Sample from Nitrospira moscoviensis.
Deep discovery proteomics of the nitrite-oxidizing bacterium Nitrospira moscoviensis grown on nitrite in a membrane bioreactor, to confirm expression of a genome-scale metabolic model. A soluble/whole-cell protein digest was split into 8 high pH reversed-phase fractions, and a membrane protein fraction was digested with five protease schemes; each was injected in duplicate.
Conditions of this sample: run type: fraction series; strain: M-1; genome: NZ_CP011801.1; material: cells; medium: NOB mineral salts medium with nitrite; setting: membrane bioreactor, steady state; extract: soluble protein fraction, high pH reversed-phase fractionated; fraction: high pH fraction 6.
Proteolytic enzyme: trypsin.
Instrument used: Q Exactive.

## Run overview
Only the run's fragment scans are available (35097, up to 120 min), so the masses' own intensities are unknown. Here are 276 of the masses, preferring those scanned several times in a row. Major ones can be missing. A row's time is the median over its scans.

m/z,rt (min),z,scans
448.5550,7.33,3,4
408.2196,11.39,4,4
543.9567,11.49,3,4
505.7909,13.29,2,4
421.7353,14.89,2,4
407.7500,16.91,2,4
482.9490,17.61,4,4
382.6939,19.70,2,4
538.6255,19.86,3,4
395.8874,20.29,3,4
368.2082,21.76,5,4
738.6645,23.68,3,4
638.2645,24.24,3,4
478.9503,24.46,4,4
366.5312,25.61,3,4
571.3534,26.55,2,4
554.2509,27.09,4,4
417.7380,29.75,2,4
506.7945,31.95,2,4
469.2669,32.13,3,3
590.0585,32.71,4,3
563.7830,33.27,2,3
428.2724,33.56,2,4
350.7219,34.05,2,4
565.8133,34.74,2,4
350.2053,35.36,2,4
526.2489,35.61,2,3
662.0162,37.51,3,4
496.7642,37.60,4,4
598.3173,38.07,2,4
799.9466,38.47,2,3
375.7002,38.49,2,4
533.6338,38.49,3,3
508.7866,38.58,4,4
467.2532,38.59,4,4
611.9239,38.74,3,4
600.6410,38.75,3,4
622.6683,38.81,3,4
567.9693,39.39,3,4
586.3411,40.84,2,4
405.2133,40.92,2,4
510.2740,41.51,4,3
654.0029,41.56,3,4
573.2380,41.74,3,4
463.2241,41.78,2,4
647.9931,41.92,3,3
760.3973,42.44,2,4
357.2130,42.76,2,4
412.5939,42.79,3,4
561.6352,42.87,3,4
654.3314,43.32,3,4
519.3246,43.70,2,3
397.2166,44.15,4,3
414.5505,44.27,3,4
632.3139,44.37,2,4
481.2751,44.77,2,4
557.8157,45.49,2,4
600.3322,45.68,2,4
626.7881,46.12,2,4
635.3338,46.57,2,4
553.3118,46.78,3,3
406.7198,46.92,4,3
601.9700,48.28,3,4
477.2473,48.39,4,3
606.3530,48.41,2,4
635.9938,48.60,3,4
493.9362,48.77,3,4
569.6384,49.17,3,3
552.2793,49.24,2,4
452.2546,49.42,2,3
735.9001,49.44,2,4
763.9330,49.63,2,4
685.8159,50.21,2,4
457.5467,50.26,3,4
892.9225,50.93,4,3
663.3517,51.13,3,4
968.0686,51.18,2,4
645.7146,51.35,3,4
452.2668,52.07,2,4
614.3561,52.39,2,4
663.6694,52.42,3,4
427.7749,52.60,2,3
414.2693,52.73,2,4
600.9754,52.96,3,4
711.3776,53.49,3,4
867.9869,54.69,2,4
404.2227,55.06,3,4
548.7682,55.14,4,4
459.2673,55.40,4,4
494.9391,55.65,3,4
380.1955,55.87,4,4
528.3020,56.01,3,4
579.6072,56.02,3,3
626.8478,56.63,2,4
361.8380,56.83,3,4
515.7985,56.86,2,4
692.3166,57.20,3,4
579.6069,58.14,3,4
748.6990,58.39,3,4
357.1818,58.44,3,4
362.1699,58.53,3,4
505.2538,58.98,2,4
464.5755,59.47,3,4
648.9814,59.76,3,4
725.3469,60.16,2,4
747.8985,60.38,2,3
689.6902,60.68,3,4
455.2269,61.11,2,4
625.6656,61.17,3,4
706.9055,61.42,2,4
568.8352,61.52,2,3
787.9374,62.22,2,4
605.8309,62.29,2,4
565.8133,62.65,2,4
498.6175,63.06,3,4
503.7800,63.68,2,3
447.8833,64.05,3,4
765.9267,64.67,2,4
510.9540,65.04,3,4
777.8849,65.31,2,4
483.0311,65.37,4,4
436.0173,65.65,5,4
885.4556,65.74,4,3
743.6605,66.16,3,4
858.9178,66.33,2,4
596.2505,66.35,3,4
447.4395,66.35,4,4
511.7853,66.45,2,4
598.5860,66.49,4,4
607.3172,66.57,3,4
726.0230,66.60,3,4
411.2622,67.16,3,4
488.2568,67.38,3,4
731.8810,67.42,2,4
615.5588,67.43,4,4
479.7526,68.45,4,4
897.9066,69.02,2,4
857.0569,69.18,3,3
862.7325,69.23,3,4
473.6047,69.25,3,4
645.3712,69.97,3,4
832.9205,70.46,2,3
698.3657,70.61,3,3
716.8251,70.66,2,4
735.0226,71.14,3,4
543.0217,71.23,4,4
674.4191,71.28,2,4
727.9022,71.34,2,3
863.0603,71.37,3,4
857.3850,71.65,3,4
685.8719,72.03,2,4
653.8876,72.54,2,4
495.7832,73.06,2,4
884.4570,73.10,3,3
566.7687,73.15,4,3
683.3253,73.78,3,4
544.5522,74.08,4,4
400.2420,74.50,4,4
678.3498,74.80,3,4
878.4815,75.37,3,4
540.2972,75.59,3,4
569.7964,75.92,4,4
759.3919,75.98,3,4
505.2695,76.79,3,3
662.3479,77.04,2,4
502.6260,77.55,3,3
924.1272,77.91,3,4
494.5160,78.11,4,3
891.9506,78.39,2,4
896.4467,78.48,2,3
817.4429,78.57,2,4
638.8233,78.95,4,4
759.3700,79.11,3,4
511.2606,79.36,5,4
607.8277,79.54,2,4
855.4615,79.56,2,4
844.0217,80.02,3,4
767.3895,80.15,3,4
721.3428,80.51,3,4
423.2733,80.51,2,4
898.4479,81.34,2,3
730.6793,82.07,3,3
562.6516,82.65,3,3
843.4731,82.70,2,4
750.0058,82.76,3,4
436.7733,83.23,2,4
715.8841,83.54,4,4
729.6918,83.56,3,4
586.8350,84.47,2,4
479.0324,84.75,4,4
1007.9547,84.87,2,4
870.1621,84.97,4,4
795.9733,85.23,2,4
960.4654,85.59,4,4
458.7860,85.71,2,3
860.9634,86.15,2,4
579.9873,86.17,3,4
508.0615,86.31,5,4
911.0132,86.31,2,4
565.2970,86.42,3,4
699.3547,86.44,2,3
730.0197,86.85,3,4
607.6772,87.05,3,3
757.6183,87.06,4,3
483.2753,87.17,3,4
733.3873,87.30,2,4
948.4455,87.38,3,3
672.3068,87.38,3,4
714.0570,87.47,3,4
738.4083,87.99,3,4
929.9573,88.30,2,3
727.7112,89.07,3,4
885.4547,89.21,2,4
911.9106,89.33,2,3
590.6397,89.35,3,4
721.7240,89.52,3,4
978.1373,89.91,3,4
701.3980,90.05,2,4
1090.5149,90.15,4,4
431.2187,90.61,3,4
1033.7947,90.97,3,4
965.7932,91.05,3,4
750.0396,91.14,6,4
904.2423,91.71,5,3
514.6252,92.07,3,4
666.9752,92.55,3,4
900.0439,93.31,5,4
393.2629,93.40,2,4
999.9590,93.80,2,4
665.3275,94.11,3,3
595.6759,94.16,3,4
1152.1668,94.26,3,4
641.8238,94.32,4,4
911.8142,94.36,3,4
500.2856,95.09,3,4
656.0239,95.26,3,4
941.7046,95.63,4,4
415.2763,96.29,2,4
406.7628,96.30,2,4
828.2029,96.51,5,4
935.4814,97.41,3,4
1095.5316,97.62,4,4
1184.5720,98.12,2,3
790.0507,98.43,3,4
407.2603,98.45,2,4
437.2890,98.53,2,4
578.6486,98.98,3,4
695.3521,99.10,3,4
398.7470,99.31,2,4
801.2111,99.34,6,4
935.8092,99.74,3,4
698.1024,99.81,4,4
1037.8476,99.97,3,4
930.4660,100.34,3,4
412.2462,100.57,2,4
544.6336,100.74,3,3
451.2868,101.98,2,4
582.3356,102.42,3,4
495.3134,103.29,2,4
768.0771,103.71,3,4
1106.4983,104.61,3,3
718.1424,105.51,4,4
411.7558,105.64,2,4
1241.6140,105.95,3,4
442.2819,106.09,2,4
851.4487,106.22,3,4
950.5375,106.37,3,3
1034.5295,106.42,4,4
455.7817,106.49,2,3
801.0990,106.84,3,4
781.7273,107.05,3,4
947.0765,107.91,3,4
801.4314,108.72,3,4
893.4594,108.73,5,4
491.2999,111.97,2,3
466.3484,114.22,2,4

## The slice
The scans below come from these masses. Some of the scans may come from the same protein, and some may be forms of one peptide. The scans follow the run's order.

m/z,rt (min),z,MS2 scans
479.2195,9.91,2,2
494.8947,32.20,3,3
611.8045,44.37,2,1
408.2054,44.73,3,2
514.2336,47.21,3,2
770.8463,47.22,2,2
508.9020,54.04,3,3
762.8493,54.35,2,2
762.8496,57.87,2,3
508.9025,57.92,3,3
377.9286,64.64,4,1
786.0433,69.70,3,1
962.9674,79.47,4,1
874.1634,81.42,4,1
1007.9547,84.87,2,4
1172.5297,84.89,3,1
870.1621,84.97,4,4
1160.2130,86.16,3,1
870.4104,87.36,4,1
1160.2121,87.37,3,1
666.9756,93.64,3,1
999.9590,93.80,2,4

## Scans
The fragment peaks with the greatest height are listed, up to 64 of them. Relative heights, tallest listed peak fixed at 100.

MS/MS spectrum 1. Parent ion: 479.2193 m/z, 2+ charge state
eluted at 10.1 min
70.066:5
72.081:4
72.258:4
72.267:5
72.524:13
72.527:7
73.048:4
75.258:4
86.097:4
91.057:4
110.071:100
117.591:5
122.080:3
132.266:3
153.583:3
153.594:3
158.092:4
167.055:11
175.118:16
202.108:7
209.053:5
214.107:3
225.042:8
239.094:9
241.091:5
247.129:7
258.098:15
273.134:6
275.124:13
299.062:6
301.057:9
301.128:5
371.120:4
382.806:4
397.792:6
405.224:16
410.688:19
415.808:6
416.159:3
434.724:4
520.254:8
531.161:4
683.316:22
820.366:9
Peak annotations: 175.118 [y_1 +R], 405.224 [y_3 +MV], 520.254 [y_4 +D], 683.316 [y_5 +Y], 820.366 [y_6 +H], 410.688 [y_6++], 275.124 [b_2 +HH], 158.092 [y_1-NH3], 247.129 [a_2], 273.134 [internal-HY-CO], 301.128 [internal-HY], 72.081 [imm V], 110.071 [imm H]
Best match: HHYDMVR, probability 99%

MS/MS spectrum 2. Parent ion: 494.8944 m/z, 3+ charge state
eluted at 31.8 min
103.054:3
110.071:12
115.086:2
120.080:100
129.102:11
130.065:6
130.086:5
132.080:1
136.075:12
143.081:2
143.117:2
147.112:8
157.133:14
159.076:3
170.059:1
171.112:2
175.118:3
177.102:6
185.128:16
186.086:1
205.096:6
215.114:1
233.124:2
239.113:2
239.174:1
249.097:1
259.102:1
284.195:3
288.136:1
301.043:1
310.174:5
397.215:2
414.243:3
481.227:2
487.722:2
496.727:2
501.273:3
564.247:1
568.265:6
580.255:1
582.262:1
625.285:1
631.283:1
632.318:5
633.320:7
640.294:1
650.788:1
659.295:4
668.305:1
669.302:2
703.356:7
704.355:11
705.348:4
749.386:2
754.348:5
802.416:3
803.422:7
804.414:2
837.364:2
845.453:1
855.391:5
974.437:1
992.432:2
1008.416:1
Peak annotations: none
Best match: no reliable match

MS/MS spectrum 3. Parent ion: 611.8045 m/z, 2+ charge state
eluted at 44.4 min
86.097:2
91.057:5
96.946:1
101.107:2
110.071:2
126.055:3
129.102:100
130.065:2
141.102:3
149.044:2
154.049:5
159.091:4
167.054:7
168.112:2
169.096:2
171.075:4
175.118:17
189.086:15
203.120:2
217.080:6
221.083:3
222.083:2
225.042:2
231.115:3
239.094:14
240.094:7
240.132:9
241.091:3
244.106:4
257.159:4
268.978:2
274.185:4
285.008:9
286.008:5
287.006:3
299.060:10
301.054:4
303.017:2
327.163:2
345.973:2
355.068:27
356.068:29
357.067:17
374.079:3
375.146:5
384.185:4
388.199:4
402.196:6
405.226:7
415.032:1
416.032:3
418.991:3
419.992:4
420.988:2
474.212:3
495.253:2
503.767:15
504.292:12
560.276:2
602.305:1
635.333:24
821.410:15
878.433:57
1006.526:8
Peak annotations: 175.118 [y_1 +R], 274.185 [y_2 +V], 405.226 [y_3 +M], 504.292 [y_4 +V], 635.333 [y_5 +M], 821.410 [y_6 +W], 878.433 [y_7 +G], 1006.526 [y_8 +K], 503.767 [y_8++], 217.080 [b_2 +SE], 402.196 [b_4 +KG], 257.159 [y_2-NH3], 388.199 [y_3-NH3], 495.253 [y_8-NH3++], 327.163 [b_3-H2O], 384.185 [b_4-H2O], 189.086 [a_2], 375.146 [internal-GWM], 474.212 [internal-GWMV], 101.107 [imm K], 159.091 [imm W]
Best match: SEKGWMVMVR, probability 99%

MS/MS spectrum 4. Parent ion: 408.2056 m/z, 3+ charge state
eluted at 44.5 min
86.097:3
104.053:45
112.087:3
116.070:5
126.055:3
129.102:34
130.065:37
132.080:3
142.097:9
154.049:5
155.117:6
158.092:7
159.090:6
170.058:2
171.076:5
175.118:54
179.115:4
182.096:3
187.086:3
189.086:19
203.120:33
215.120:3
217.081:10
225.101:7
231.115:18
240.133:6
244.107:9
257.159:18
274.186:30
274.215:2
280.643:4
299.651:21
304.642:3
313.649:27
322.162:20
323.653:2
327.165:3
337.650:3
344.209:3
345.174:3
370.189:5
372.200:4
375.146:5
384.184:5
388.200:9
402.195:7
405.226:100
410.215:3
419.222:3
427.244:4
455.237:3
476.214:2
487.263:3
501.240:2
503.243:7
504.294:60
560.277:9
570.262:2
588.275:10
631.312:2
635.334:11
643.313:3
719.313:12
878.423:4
Same neutral mass as scan 3, at another charge and at about the same time. The peaks in common include that scan's b_2, b_4, y_1, y_2, y_3, y_4 and y_5.
Peak annotations: 175.118 [y_1 +R], 274.186 [y_2 +V], 405.226 [y_3 +M], 504.294 [y_4 +V], 635.334 [y_5 +M], 217.081 [b_2 +SE], 345.174 [b_3 +K], 402.195 [b_4 +G], 588.275 [b_5 +W], 719.313 [b_6 +M], 158.092 [y_1-NH3], 257.159 [y_2-NH3], 388.200 [y_3-NH3], 487.263 [y_4-NH3], 327.165 [b_3-H2O], 384.184 [b_4-H2O], 570.262 [b_5-H2O], 189.086 [a_2], 560.277 [a_5], 203.120 [internal-MV-CO], 231.115 [internal-MV], 244.107 [internal-GW], 372.200 [internal-KGW], 375.146 [internal-GWM], 501.240 [internal-EKGW], 503.243 [internal-KGWM], 104.053 [imm M], 112.087 [imm R-NH3], 159.090 [imm W]
Best match: SEKGWMVMVR, probability 99%

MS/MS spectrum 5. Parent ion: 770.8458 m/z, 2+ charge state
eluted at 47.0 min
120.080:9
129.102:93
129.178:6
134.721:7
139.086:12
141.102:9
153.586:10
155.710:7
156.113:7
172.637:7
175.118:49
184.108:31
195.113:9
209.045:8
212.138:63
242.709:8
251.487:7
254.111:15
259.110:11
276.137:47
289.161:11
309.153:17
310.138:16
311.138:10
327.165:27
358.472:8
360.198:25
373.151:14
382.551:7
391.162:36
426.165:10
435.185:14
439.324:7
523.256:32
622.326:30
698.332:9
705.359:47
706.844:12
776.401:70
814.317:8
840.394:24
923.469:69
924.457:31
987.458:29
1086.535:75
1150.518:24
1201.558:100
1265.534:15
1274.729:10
Peak annotations: 175.118 [y_1 +R], 289.161 [y_2 +N], 360.198 [y_3 +A], 523.256 [y_4 +Y], 622.326 [y_5 +V], 840.394 [y_7 +AM(+15.99)], 987.458 [y_8 +F], 1150.518 [y_9 +Y], 1265.534 [y_10 +D], 276.137 [b_2 +M(+15.99)K], 391.162 [b_3 +D], 705.359 [y_6-CH4SO], 776.401 [y_7-CH4SO], 923.469 [y_8-CH4SO], 1086.535 [y_9-CH4SO], 1201.558 [y_10-CH4SO], 212.138 [b_2-CH4SO], 259.110 [b_2-NH3], 327.165 [b_3-CH4SO], 373.151 [b_3-H2O], 426.165 [internal-DYF], 120.080 [imm F]
Best match: M(+15.99)KDYFAM(+15.99)VYANR, probability 99%

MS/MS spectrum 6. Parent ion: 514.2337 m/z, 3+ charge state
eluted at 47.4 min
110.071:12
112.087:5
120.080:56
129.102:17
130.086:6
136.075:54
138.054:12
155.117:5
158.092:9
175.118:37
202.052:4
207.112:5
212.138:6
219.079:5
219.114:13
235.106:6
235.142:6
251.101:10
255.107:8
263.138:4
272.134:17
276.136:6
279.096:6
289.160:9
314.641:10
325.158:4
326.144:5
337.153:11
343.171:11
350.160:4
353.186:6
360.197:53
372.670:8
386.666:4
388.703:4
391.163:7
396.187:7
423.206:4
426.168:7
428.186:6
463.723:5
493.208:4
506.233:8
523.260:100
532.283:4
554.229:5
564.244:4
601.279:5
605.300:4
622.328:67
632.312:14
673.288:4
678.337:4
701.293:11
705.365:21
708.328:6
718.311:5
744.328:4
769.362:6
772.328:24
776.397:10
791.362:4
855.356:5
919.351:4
Same neutral mass as scan 5, in a different charge state and at about the same time. The peaks in common include scan 5's b_2, b_3, y_1, y_2, y_3, y_4 and y_5.
Peak annotations: 175.118 [y_1 +R], 289.160 [y_2 +N], 360.197 [y_3 +A], 523.260 [y_4 +Y], 622.328 [y_5 +V], 769.362 [y_6 +M(+15.99)], 276.136 [b_2 +M(+15.99)K], 391.163 [b_3 +D], 554.229 [b_4 +Y], 701.293 [b_5 +F], 772.328 [b_6 +A], 386.666 [b_6++], 158.092 [y_1-NH3], 272.134 [y_2-NH3], 343.171 [y_3-NH3], 506.233 [y_4-NH3], 605.300 [y_5-NH3], 705.365 [y_6-CH4SO], 776.397 [y_7-CH4SO], 212.138 [b_2-CH4SO], 708.328 [b_6-CH4SO], 207.112 [internal-YA-CO], 219.079 [internal-AM(+15.99)], 235.106 [internal-YA], 235.142 [internal-VY-CO], 251.101 [internal-DY-CO], 263.138 [internal-VY], 279.096 [internal-DY], 112.087 [imm R-NH3], 120.080 [imm F], 136.075 [imm Y]
Best match: M(+15.99)KDYFAM(+15.99)VYANR, probability 98%

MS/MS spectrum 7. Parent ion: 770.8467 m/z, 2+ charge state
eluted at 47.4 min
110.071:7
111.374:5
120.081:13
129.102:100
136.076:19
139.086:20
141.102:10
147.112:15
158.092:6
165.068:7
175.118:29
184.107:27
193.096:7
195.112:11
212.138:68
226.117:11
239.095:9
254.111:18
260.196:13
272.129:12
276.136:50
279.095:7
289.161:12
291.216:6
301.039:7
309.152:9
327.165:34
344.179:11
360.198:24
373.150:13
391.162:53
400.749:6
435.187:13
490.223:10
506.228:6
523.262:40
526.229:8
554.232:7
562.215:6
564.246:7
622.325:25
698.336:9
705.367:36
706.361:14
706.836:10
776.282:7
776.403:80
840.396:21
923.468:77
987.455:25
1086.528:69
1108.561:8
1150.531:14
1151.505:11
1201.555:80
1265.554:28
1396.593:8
The same neutral mass as scan 6, at another charge and at about the same time. Shared peaks include scan 6's b_2, b_3, b_4, y_1, y_2, y_3, y_4 and y_5.
Peak annotations: 175.118 [y_1 +R], 289.161 [y_2 +N], 360.198 [y_3 +A], 523.262 [y_4 +Y], 622.325 [y_5 +V], 840.396 [y_7 +AM(+15.99)], 1150.531 [y_9 +YF], 1265.554 [y_10 +D], 276.136 [b_2 +M(+15.99)K], 391.162 [b_3 +D], 554.232 [b_4 +Y], 158.092 [y_1-NH3], 506.228 [y_4-NH3], 705.367 [y_6-CH4SO], 776.403 [y_7-CH4SO], 923.468 [y_8-CH4SO], 1086.528 [y_9-CH4SO], 1201.555 [y_10-CH4SO], 212.138 [b_2-CH4SO], 327.165 [b_3-CH4SO], 373.150 [b_3-H2O], 526.229 [a_4], 120.081 [imm F], 136.076 [imm Y]
Best match: M(+15.99)KDYFAM(+15.99)VYANR, probability 99%

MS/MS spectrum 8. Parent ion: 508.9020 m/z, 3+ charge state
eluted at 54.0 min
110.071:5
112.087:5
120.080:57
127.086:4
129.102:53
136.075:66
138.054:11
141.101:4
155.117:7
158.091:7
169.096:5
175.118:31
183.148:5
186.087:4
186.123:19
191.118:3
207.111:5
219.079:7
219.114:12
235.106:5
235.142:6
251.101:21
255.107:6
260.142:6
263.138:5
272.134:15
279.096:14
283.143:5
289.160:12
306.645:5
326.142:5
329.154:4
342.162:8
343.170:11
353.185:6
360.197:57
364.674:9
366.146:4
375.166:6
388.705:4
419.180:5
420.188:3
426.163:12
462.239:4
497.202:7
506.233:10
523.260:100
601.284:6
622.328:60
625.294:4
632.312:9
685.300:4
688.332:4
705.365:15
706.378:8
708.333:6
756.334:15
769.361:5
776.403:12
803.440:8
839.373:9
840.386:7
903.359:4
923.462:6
Relative to scan 5, this peptide measures about 15.99 Da lighter. The peaks in common include scan 5's y_1, y_2, y_3, y_4 and y_5. Shifted by that mass: that scan's b_2 to 260.142, b_3 to 375.166.
Peak annotations: 175.118 [y_1 +R], 289.160 [y_2 +N], 360.197 [y_3 +A], 523.260 [y_4 +Y], 622.328 [y_5 +V], 769.361 [y_6 +M(+15.99)], 260.142 [b_2 +MK], 375.166 [b_3 +D], 685.300 [b_5 +YF], 756.334 [b_6 +A], 158.091 [y_1-NH3], 272.134 [y_2-NH3], 343.170 [y_3-NH3], 506.233 [y_4-NH3], 705.365 [y_6-CH4SO], 776.403 [y_7-CH4SO], 923.462 [y_8-CH4SO], 839.373 [b_7-CH4SO], 186.087 [internal-AN], 207.111 [internal-YA-CO], 219.079 [internal-AM(+15.99)], 235.106 [internal-YA], 235.142 [internal-VY-CO], 251.101 [internal-DY-CO], 263.138 [internal-VY], 279.096 [internal-DY], 366.146 [internal-FAM(+15.99)], 426.163 [internal-DYF], 497.202 [internal-DYFA], 112.087 [imm R-NH3], 120.080 [imm F], 136.075 [imm Y]
Best match: MKDYFAM(+15.99)VYANR, probability 98%

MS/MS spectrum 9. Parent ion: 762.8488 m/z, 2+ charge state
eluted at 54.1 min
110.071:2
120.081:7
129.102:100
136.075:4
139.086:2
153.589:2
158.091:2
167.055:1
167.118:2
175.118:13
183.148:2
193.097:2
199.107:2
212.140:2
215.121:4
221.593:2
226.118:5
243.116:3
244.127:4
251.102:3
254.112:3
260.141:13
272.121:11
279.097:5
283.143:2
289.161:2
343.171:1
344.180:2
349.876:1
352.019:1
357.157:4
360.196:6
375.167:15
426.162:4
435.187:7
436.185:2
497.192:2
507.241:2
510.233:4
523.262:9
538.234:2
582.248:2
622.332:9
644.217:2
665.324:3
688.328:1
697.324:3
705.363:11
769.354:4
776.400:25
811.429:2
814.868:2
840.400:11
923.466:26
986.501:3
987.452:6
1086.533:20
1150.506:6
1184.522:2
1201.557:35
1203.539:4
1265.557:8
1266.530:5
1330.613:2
Same neutral mass as scan 8, at another charge and at about the same time. Recurring here: that scan's b_2, b_3, y_1, y_2, y_3, y_4, y_5 and y_6.
Peak annotations: 175.118 [y_1 +R], 289.161 [y_2 +N], 360.196 [y_3 +A], 523.262 [y_4 +Y], 622.332 [y_5 +V], 769.354 [y_6 +M(+15.99)], 840.400 [y_7 +A], 1265.557 [y_10 +DYF], 697.324 [y_11++ +K], 260.141 [b_2 +MK], 375.167 [b_3 +D], 538.234 [b_4 +Y], 158.091 [y_1-NH3], 343.171 [y_3-NH3], 705.363 [y_6-CH4SO], 776.400 [y_7-CH4SO], 923.466 [y_8-CH4SO], 1086.533 [y_9-CH4SO], 1201.557 [y_10-CH4SO], 688.328 [y_11-H2O++], 243.116 [b_2-NH3], 357.157 [b_3-H2O], 510.233 [a_4], 426.162 [internal-DYF], 120.081 [imm F], 136.075 [imm Y]
Best match: MKDYFAM(+15.99)VYANR, probability 99%

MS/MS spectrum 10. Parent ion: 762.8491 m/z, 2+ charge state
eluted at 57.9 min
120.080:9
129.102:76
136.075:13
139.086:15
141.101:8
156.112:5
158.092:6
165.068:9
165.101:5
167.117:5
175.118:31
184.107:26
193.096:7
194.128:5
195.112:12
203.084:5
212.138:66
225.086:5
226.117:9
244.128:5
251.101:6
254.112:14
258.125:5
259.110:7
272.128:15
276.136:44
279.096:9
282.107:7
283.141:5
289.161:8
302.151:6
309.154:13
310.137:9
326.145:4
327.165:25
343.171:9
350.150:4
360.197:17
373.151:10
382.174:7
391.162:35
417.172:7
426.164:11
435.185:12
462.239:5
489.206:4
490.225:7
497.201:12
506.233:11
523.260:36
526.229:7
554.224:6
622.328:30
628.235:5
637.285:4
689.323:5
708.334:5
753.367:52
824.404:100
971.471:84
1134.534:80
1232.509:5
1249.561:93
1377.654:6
Same neutral mass as scan 8, at another charge, but 4 min later. A modification may sit on another residue here, which would move the fragments between the two sites. The peaks in common include scan 8's y_1, y_2, y_3, y_4 and y_5.
Peak annotations: 175.118 [y_1 +R], 289.161 [y_2 +N], 360.197 [y_3 +A], 523.260 [y_4 +Y], 622.328 [y_5 +V], 753.367 [y_6 +M], 824.404 [y_7 +A], 971.471 [y_8 +F], 1134.534 [y_9 +Y], 1249.561 [y_10 +D], 1377.654 [y_11 +K], 276.136 [b_2 +M(+15.99)K], 391.162 [b_3 +D], 554.224 [b_4 +Y], 158.092 [y_1-NH3], 343.171 [y_3-NH3], 506.233 [y_4-NH3], 212.138 [b_2-CH4SO], 258.125 [b_2-H2O], 259.110 [b_2-NH3], 327.165 [b_3-CH4SO], 373.151 [b_3-H2O], 490.225 [b_4-CH4SO], 708.334 [b_6-CH4SO], 526.229 [a_4], 203.084 [internal-AM], 244.128 [internal-KD], 251.101 [internal-DY-CO], 279.096 [internal-DY], 302.151 [internal-AMV], 350.150 [internal-FAM], 382.174 [internal-YFA], 426.164 [internal-DYF], 497.201 [internal-DYFA], 120.080 [imm F], 136.075 [imm Y]
Best match: M(+15.99)KDYFAMVYANR, probability 99%

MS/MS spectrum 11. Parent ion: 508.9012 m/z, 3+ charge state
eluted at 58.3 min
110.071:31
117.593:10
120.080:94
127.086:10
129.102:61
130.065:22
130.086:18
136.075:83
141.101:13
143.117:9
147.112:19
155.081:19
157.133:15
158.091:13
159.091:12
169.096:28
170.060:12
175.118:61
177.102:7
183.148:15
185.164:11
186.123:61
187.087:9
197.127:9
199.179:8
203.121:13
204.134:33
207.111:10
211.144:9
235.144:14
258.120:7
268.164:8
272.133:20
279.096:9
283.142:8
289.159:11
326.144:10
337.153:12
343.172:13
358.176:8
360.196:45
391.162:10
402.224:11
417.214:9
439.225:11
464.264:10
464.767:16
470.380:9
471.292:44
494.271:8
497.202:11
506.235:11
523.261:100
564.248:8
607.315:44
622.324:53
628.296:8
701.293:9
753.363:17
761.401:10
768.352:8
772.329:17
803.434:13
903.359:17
Same neutral mass as scan 9, at another charge, but 4 min later. A modification may sit on another residue here, which would move the fragments between the two sites. The peaks in common include scan 9's y_1, y_2, y_3, y_4 and y_5.
Peak annotations: 175.118 [y_1 +R], 289.159 [y_2 +N], 360.196 [y_3 +A], 523.261 [y_4 +Y], 622.324 [y_5 +V], 753.363 [y_6 +M], 391.162 [b_3 +M(+15.99)KD], 701.293 [b_5 +YF], 772.329 [b_6 +A], 903.359 [b_7 +M], 158.091 [y_1-NH3], 272.133 [y_2-NH3], 343.172 [y_3-NH3], 506.235 [y_4-NH3], 279.096 [internal-DY], 497.202 [internal-DYFA], 120.080 [imm F], 136.075 [imm Y]
Best match: M(+15.99)KDYFAMVYANR, probability 98%

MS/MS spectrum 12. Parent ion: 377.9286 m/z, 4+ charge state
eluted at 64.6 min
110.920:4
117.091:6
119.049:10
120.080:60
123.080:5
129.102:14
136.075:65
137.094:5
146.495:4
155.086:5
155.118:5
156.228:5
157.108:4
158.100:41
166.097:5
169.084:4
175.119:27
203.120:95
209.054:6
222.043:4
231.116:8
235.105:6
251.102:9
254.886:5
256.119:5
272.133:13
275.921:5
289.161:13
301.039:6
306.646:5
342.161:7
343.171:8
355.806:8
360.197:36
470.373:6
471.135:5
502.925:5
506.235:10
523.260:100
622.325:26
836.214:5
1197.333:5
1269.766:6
Compared with scan 11, this peptide measures about 16.00 Da lighter. Shared peaks include scan 11's y_1, y_2, y_3, y_4 and y_5.
Peak annotations: 175.119 [y_1 +R], 289.161 [y_2 +N], 360.197 [y_3 +A], 523.260 [y_4 +Y], 622.325 [y_5 +V], 157.108 [y_1-H2O], 272.133 [y_2-NH3], 343.171 [y_3-NH3], 506.235 [y_4-NH3], 203.120 [internal-MV-CO], 231.116 [internal-MV], 235.105 [internal-YA], 120.080 [imm F], 136.075 [imm Y]
Best match: MKDYFAMVYANR, probability 90%

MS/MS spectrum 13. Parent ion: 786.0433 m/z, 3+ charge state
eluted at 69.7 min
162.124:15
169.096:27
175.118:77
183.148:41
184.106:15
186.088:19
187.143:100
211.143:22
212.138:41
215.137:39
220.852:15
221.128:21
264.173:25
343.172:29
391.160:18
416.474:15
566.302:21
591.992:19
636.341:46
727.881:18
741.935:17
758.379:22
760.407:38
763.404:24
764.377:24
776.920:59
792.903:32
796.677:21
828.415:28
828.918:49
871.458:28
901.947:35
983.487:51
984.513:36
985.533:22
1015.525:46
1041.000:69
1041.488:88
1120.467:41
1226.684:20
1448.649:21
Peak annotations: 175.118 [y_1 +R], 636.341 [y_5], 792.903 [y_13++], 828.415 [y_14++ +A], 901.947 [y_15++ +F], 983.487 [y_16++ +Y], 1041.000 [y_17++ +D], 391.160 [b_3 +M(+15.99)KD], 212.138 [b_2-CH4SO], 828.918 [y_14++ M+1]
Best match: M(+15.99)KDYFAMVYANRVDVYAQR, probability 90%

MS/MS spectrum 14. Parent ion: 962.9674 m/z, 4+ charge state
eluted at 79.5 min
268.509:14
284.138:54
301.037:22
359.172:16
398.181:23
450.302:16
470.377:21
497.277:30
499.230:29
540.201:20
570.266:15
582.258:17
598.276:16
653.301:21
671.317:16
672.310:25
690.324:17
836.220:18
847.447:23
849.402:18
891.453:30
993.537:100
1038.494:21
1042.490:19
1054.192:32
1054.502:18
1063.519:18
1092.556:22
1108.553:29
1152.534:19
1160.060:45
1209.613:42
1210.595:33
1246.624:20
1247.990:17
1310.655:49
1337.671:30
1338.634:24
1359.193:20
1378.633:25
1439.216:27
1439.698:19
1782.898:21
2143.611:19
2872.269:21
Peak annotations: 993.537 [y_9], 497.277 [y_9++], 1108.553 [y_10 +D], 1209.613 [y_11 +T], 1310.655 [y_12 +T], 891.453 [y_16++], 1210.595 [y_22++], 1152.534 [y_21-NH3++], 398.181 [b_4-H2O], 499.230 [b_5-H2O], 570.266 [b_6-H2O], 671.317 [b_7-H2O]
Best match: AGTWTATPWSGAGLAVHTGEDPFNITTDPNAHGKEIK selected as M+1, probability 50%; something unlisted, probability 50%

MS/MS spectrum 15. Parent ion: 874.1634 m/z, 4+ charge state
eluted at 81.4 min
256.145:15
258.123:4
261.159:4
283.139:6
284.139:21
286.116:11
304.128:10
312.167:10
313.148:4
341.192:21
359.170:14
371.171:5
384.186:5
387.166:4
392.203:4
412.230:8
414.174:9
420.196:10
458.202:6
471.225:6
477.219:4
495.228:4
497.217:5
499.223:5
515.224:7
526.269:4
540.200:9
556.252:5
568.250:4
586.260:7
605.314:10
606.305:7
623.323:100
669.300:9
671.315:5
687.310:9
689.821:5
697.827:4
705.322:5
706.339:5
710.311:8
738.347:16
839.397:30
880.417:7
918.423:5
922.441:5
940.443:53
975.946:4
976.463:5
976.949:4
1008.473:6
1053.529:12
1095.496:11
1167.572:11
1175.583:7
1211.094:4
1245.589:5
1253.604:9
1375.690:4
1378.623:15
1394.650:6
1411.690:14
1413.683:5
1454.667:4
Peak annotations: 341.192 [y_3 +HGK], 412.230 [y_4 +A], 526.269 [y_5 +N], 623.323 [y_6 +P], 312.167 [y_6++], 738.347 [y_7 +D], 839.397 [y_8 +T], 420.196 [y_8++], 940.443 [y_9 +T], 1053.529 [y_10 +I], 1167.572 [y_11 +N], 1411.690 [y_13 +PF], 706.339 [y_13++], 975.946 [y_18++], 1253.604 [y_25++], 705.322 [b_7], 606.305 [y_6-NH3], 922.441 [y_9-H2O], 1394.650 [y_13-NH3], 697.827 [y_13-NH3++], 414.174 [b_4-H2O], 515.224 [b_5-H2O], 586.260 [b_6-H2O], 687.310 [b_7-H2O], 256.145 [internal-PW-CO], 283.139 [internal-PNA], 284.139 [internal-PW], 286.116 [internal-TW(+15.99)-H2O], 304.128 [internal-TW(+15.99)], 359.170 [internal-PFN], 371.171 [internal-PWS], 477.219 [internal-PNAHG], 556.252 [internal-PWSGAG]
Best match: AGTW(+15.99)TATPWSGAGLAVHTGEDPFNITTDPNAHGK, probability 20%; AGTW(+15.99)TATPWSGAGIAVHTGEDPFNITTDPNAHGK, probability 20%; something unlisted, probability 60%

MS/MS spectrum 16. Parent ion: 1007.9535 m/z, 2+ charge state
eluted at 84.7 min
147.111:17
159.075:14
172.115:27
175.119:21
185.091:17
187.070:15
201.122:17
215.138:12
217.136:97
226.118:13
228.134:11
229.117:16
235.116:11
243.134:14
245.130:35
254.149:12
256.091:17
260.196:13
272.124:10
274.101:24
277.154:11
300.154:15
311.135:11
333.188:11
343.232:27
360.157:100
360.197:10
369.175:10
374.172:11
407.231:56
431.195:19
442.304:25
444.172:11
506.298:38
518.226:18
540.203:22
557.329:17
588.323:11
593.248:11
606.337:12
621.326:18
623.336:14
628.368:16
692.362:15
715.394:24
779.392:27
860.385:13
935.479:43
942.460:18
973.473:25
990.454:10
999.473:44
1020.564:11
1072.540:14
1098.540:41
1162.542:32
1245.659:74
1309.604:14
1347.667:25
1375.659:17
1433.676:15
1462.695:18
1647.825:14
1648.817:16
Peak annotations: 147.111 [y_1 +K], 260.196 [y_2 +L], 407.231 [y_3 +M(+15.99)], 506.298 [y_4 +V], 621.326 [y_5 +D], 692.362 [y_6 +A], 779.392 [y_7 +S], 942.460 [y_8 +Y], 999.473 [y_9 +G], 1162.542 [y_10 +Y], 1309.604 [y_11 +F], 245.130 [b_2 +ML], 360.157 [b_3 +D], 431.195 [b_4 +A], 518.226 [b_5 +S], 343.232 [y_3-CH4SO], 442.304 [y_4-CH4SO], 557.329 [y_5-CH4SO], 628.368 [y_6-CH4SO], 715.394 [y_7-CH4SO], 935.479 [y_9-CH4SO], 1098.540 [y_10-CH4SO], 217.136 [a_2], 256.091 [internal-DAS-H2O], 274.101 [internal-DAS], 300.154 [internal-LDA]
Best match: MLDASSTFYGYSADVM(+15.99)LK, probability 99%

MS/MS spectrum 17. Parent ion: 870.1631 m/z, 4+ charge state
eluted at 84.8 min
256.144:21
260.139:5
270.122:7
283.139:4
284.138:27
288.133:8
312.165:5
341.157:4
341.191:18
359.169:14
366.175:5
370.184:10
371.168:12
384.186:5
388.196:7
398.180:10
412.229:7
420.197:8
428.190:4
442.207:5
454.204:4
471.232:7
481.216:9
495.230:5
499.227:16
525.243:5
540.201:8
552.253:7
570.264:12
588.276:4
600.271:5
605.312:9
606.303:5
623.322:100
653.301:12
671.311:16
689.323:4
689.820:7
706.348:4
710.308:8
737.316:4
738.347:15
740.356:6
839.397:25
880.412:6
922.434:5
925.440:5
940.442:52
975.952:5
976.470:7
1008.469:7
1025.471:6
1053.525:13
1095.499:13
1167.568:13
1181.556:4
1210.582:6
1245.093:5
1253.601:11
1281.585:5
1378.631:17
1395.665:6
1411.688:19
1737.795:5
Peak annotations: 341.191 [y_3 +HGK], 412.229 [y_4 +A], 623.322 [y_6 +PN], 312.165 [y_6++], 738.347 [y_7 +D], 839.397 [y_8 +T], 420.197 [y_8++], 940.442 [y_9 +T], 1053.525 [y_10 +I], 1167.568 [y_11 +N], 1411.688 [y_13 +PF], 706.348 [y_13++], 471.232 [y_13+++], 975.952 [y_18++], 1025.471 [y_19++ +V], 1181.556 [y_23++], 1253.601 [y_25++ +SG], 588.276 [b_6], 689.323 [b_7 +T], 976.470 [b_20++], 606.303 [y_6-NH3], 922.434 [y_9-H2O], 1245.093 [y_25-NH3++], 398.180 [b_4-H2O], 499.227 [b_5-H2O], 570.264 [b_6-H2O], 671.311 [b_7-H2O], 256.144 [internal-PW-CO], 260.139 [internal-TW-CO], 270.122 [internal-TW-H2O], 283.139 [internal-PNA], 284.138 [internal-PW], 288.133 [internal-TW], 341.157 [internal-WTA-H2O], 359.169 [internal-WTA], 371.168 [internal-PWS], 428.190 [internal-PWSG]
Best match: AGTWTATPWSGAGLAVHTGEDPFNITTDPNAHGK, probability 45%; AGTWTATPWSGAGIAVHTGEDPFNITTDPNAHGK, probability 45%

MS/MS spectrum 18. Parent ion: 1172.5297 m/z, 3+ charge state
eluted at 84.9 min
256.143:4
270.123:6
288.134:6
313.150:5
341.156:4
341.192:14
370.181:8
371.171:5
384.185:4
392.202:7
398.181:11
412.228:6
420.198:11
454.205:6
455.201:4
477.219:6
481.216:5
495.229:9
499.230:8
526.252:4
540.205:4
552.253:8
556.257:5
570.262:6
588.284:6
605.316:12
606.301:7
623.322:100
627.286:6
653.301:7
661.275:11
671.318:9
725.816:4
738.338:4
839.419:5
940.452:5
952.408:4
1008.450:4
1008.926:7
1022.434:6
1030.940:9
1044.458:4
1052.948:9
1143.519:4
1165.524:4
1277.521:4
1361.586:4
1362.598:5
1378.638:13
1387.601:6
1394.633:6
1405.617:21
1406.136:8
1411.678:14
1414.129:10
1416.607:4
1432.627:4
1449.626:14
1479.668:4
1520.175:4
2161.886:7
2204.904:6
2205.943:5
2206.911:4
Peak annotations: 341.192 [y_3 +HGK], 412.228 [y_4 +A], 623.322 [y_6 +PN], 738.338 [y_7 +D], 420.198 [y_8++ +T], 940.452 [y_9 +T], 1411.678 [y_13], 1044.458 [y_19++], 1414.129 [y_27++], 588.284 [b_6], 1052.948 [b_21++], 606.301 [y_6-NH3], 1405.617 [y_27-NH3++], 398.181 [b_4-H2O], 499.230 [b_5-H2O], 570.262 [b_6-H2O], 671.318 [b_7-H2O], 270.123 [internal-TW-H2O], 288.134 [internal-TW], 371.171 [internal-PWS], 477.219 [internal-PNAHG]
Best match: AGTWTATPWSGAGLAVHTGEDPFNITTDPNAHGK with a calcium ion in place of two protons (+37.947 Da); the site is not settled, probability 20%; AGTWTATPWSGAGIAVHTGEDPFNITTDPNAHGK plus a calcium ion in place of two protons (+37.947 Da), site not determined, probability 20%; something unlisted, probability 60%

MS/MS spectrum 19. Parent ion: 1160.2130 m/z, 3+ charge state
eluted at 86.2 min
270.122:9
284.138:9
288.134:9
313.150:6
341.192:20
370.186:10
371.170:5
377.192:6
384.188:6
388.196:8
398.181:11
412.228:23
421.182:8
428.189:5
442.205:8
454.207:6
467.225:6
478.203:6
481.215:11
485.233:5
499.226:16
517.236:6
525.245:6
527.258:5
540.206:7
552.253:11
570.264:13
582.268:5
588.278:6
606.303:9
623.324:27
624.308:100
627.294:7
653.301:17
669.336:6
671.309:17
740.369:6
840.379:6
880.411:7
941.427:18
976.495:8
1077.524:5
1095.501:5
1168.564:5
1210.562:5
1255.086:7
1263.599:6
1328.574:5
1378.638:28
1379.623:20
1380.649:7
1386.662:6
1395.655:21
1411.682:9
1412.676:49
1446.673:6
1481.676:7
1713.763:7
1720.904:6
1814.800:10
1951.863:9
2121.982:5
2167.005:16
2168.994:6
Peak annotations: 341.192 [y_3 +HGK], 412.228 [y_4 +A], 527.258 [y_5 +N(+0.98)], 624.308 [y_6 +P], 840.379 [y_8 +TD], 941.427 [y_9 +T], 1168.564 [y_11 +NI], 1412.676 [y_13 +PF], 1713.763 [y_16 +GED], 1814.800 [y_17 +T], 1951.863 [y_18 +H], 2121.982 [y_20 +AV], 1210.562 [y_24++], 1395.655 [y_27++ +PWS], 1481.676 [y_29++ +AT], 517.236 [b_5], 588.278 [b_6 +A], 1386.662 [y_27-H2O++], 398.181 [b_4-H2O], 499.226 [b_5-H2O], 570.264 [b_6-H2O], 671.309 [b_7-H2O], 270.122 [internal-TW-H2O], 284.138 [internal-PW], 288.134 [internal-TW], 371.170 [internal-PWS], 421.182 [internal-PN(+0.98)AH], 428.189 [internal-PWSG], 478.203 [internal-PN(+0.98)AHG]
Best match: AGTWTATPWSGAGLAVHTGEDPFNITTDPN(+0.98)AHGK, probability 45%; AGTWTATPWSGAGIAVHTGEDPFNITTDPN(+0.98)AHGK, probability 45%

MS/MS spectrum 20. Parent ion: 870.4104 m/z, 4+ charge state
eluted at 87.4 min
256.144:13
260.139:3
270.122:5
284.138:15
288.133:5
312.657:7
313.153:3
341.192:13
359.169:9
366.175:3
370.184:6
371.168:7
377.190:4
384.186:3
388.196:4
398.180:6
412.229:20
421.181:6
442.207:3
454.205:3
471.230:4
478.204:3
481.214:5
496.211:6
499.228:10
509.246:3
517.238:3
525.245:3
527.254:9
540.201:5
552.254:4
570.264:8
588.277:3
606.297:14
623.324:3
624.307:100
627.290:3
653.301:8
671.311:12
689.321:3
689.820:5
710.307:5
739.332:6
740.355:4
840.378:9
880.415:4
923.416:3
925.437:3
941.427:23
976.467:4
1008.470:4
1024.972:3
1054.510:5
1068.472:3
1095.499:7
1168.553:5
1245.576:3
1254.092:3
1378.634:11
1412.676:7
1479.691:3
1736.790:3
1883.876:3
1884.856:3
Peak annotations: 341.192 [y_3 +HGK], 412.229 [y_4 +A], 527.254 [y_5 +N(+0.98)], 624.307 [y_6 +P], 312.657 [y_6++], 739.332 [y_7 +D], 840.378 [y_8 +T], 941.427 [y_9 +T], 1054.510 [y_10 +I], 1168.553 [y_11 +N], 1412.676 [y_13 +PF], 1254.092 [y_25++], 517.238 [b_5], 588.277 [b_6 +A], 689.321 [b_7 +T], 976.467 [b_20++], 923.416 [y_9-H2O], 1245.576 [y_25-NH3++], 398.180 [b_4-H2O], 499.228 [b_5-H2O], 570.264 [b_6-H2O], 671.311 [b_7-H2O], 1024.972 [b_21-H2O++], 256.144 [internal-PW-CO], 260.139 [internal-TW-CO], 270.122 [internal-TW-H2O], 284.138 [internal-PW], 288.133 [internal-TW], 359.169 [internal-WTA], 371.168 [internal-PWS], 421.181 [internal-PN(+0.98)AH], 478.204 [internal-PN(+0.98)AHG]
Best match: AGTWTATPWSGAGLAVHTGEDPFNITTDPN(+0.98)AHGK, probability 45%; AGTWTATPWSGAGIAVHTGEDPFNITTDPN(+0.98)AHGK, probability 45%

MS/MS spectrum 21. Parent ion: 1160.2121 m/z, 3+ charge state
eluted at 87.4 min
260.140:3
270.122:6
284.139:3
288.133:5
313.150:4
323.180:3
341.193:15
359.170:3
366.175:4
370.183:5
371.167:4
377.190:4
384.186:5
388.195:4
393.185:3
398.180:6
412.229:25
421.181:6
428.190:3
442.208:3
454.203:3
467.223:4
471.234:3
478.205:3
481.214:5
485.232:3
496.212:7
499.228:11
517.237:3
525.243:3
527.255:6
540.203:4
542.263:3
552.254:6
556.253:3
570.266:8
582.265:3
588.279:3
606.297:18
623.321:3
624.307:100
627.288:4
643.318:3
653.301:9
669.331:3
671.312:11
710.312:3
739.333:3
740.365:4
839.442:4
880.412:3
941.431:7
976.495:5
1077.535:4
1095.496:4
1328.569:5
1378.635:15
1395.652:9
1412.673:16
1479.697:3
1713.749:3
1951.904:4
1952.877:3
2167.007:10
Peak annotations: 341.193 [y_3 +HGK], 412.229 [y_4 +A], 527.255 [y_5 +N(+0.98)], 624.307 [y_6 +P], 739.333 [y_7 +D], 941.431 [y_9 +TT], 1412.673 [y_13], 1713.749 [y_16 +GED], 1395.652 [y_27++], 517.237 [b_5], 588.279 [b_6 +A], 1951.904 [b_20], 323.180 [y_3-H2O], 398.180 [b_4-H2O], 499.228 [b_5-H2O], 570.266 [b_6-H2O], 671.312 [b_7-H2O], 260.140 [internal-TW-CO], 270.122 [internal-TW-H2O], 284.139 [internal-PW], 288.133 [internal-TW], 359.170 [internal-WTA], 371.167 [internal-PWS], 421.181 [internal-PN(+0.98)AH], 428.190 [internal-PWSG], 478.205 [internal-PN(+0.98)AHG], 556.253 [internal-PWSGAG]
Best match: AGTWTATPWSGAGLAVHTGEDPFNITTDPN(+0.98)AHGK, probability 45%; AGTWTATPWSGAGIAVHTGEDPFNITTDPN(+0.98)AHGK, probability 45%

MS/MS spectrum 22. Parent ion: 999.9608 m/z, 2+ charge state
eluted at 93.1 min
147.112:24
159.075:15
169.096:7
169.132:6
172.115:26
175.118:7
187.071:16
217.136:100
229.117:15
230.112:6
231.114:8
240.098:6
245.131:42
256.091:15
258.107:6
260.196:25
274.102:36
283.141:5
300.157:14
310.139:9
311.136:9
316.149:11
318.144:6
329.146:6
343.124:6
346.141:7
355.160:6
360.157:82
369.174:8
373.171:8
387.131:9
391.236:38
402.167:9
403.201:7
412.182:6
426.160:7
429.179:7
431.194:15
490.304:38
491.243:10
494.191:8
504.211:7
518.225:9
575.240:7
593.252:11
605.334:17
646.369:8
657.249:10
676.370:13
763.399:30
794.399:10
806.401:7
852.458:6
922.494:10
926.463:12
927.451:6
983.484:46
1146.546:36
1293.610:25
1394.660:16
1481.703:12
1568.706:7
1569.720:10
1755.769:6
Against scan 16, the neutral mass is about 15.99 Da lighter. Recurring here: that scan's b_2, b_3, b_4, b_5, y_1 and y_2. Moved by the same mass: scan 16's y_3 to 391.236, y_4 to 490.304, y_5 to 605.334, y_6 to 676.370, y_7 to 763.399.
Peak annotations: 147.112 [y_1 +K], 260.196 [y_2 +L], 391.236 [y_3 +M], 490.304 [y_4 +V], 605.334 [y_5 +D], 676.370 [y_6 +A], 763.399 [y_7 +S], 926.463 [y_8 +Y], 983.484 [y_9 +G], 1146.546 [y_10 +Y], 1293.610 [y_11 +F], 1394.660 [y_12 +T], 1481.703 [y_13 +S], 245.131 [b_2 +ML], 360.157 [b_3 +D], 431.194 [b_4 +A], 518.225 [b_5 +S], 217.136 [a_2], 403.201 [a_4], 159.075 [internal-AS], 187.071 [internal-DA], 229.117 [internal-LD], 231.114 [internal-VM], 256.091 [internal-DAS-H2O], 274.102 [internal-DAS], 283.141 [internal-FY-CO], 311.136 [internal-FY], 346.141 [internal-DVM], 373.171 [internal-SADV], 412.182 [internal-TFY]
Best match: MLDASSTFYGYSADVMLK, probability 99%

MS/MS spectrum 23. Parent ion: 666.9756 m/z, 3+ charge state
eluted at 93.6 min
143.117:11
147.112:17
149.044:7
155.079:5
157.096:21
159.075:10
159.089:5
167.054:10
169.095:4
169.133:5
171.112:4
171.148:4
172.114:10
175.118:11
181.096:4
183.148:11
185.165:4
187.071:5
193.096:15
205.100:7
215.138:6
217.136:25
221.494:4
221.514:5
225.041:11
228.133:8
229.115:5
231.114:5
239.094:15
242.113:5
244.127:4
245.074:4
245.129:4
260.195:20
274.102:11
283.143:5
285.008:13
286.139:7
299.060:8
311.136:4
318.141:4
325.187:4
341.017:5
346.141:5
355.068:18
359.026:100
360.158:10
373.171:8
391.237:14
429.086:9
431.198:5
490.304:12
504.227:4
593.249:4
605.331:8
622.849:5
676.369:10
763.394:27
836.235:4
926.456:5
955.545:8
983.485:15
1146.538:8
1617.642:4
Same neutral mass as scan 22, in a different charge state. Recurring here: that scan's y_3, y_4, y_5, y_6, y_7, y_8, y_9 and y_10.
Peak annotations: 147.112 [y_1 +K], 260.195 [y_2 +L], 391.237 [y_3 +M], 490.304 [y_4 +V], 605.331 [y_5 +D], 676.369 [y_6 +A], 763.394 [y_7 +S], 926.456 [y_8 +Y], 983.485 [y_9 +G], 1146.538 [y_10 +Y], 245.129 [b_2 +ML], 360.158 [b_3 +D], 431.198 [b_4 +A], 217.136 [a_2], 274.102 [internal-DAS], 286.139 [internal-ADV], 346.141 [internal-DVM], 373.171 [internal-SADV]
Best match: MLDASSTFYGYSADVMLK, probability 99%

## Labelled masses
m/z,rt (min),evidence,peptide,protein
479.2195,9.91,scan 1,HHYDMVR,"Putative Nitrite oxidoreductase, alpha subunit (A0A0K2GJY5)"
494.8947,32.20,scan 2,unassigned,-
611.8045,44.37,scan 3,SEKGWMVMVR,"Putative Nitrite oxidoreductase, alpha subunit (A0A0K2GJY5)"
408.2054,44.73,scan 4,SEKGWMVMVR,"Putative Nitrite oxidoreductase, alpha subunit (A0A0K2GJY5)"
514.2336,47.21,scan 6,M(+15.99)KDYFAM(+15.99)VYANR,"Putative Nitrite oxidoreductase, alpha subunit (A0A0K2GJY5)"
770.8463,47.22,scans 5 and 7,M(+15.99)KDYFAM(+15.99)VYANR,"Putative Nitrite oxidoreductase, alpha subunit (A0A0K2GJY5)"
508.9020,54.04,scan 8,MKDYFAM(+15.99)VYANR,"Putative Nitrite oxidoreductase, alpha subunit (A0A0K2GJY5)"
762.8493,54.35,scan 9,MKDYFAM(+15.99)VYANR,"Putative Nitrite oxidoreductase, alpha subunit (A0A0K2GJY5)"
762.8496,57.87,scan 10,M(+15.99)KDYFAMVYANR,"Putative Nitrite oxidoreductase, alpha subunit (A0A0K2GJY5)"
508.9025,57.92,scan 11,M(+15.99)KDYFAMVYANR,"Putative Nitrite oxidoreductase, alpha subunit (A0A0K2GJY5)"
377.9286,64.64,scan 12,MKDYFAMVYANR,"Putative Nitrite oxidoreductase, alpha subunit (A0A0K2GJY5)"
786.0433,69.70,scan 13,M(+15.99)KDYFAMVYANRVDVYAQR,"Putative Nitrite oxidoreductase, alpha subunit (A0A0K2GJY5)"
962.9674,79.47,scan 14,AGTWTATPWSGAGLAVHTGEDPFNITTDPNAHGKEIK selected as M+1 (only a guess),"Putative Nitrite oxidoreductase, alpha subunit (A0A0K2GJY5), if the peptide is right"
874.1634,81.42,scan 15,AGTW(+15.99)TATPWSGAGLAVHTGEDPFNITTDPNAHGK (only a guess),"Putative Nitrite oxidoreductase, alpha subunit (A0A0K2GJY5), if the peptide is right"
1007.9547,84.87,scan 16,MLDASSTFYGYSADVM(+15.99)LK,"Putative Nitrite oxidoreductase, alpha subunit (A0A0K2GJY5)"
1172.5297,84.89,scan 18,AGTWTATPWSGAGLAVHTGEDPFNITTDPNAHGK + a calcium ion in place of two protons (+37.947 Da) (site open) (only a guess),"Putative Nitrite oxidoreductase, alpha subunit (A0A0K2GJY5), if the peptide is right"
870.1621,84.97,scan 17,AGTWTATPWSGAGLAVHTGEDPFNITTDPNAHGK (I or L uncertain),"Putative Nitrite oxidoreductase, alpha subunit (A0A0K2GJY5)"
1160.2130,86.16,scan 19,AGTWTATPWSGAGLAVHTGEDPFNITTDPN(+0.98)AHGK (I or L uncertain),"Putative Nitrite oxidoreductase, alpha subunit (A0A0K2GJY5)"
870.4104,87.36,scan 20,AGTWTATPWSGAGLAVHTGEDPFNITTDPN(+0.98)AHGK (I or L uncertain),"Putative Nitrite oxidoreductase, alpha subunit (A0A0K2GJY5)"
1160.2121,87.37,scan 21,AGTWTATPWSGAGLAVHTGEDPFNITTDPN(+0.98)AHGK (I or L uncertain),"Putative Nitrite oxidoreductase, alpha subunit (A0A0K2GJY5)"
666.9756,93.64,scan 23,MLDASSTFYGYSADVMLK,"Putative Nitrite oxidoreductase, alpha subunit (A0A0K2GJY5)"
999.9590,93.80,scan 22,MLDASSTFYGYSADVMLK,"Putative Nitrite oxidoreductase, alpha subunit (A0A0K2GJY5)"

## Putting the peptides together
- Scans 1, 3, 4, 5, 6, 7, 8, 9, 10, 11, 12, 13, 16, 17, 19, 20, 21, 22 and 23: 6 peptides of Putative Nitrite oxidoreductase, alpha subunit (NITMOv2_4538, A0A0K2GJY5). These scans cover residues 569-602, 663-669 and 754-800 of its 1145 residues. Scans 14, 15 and 18 may belong here too.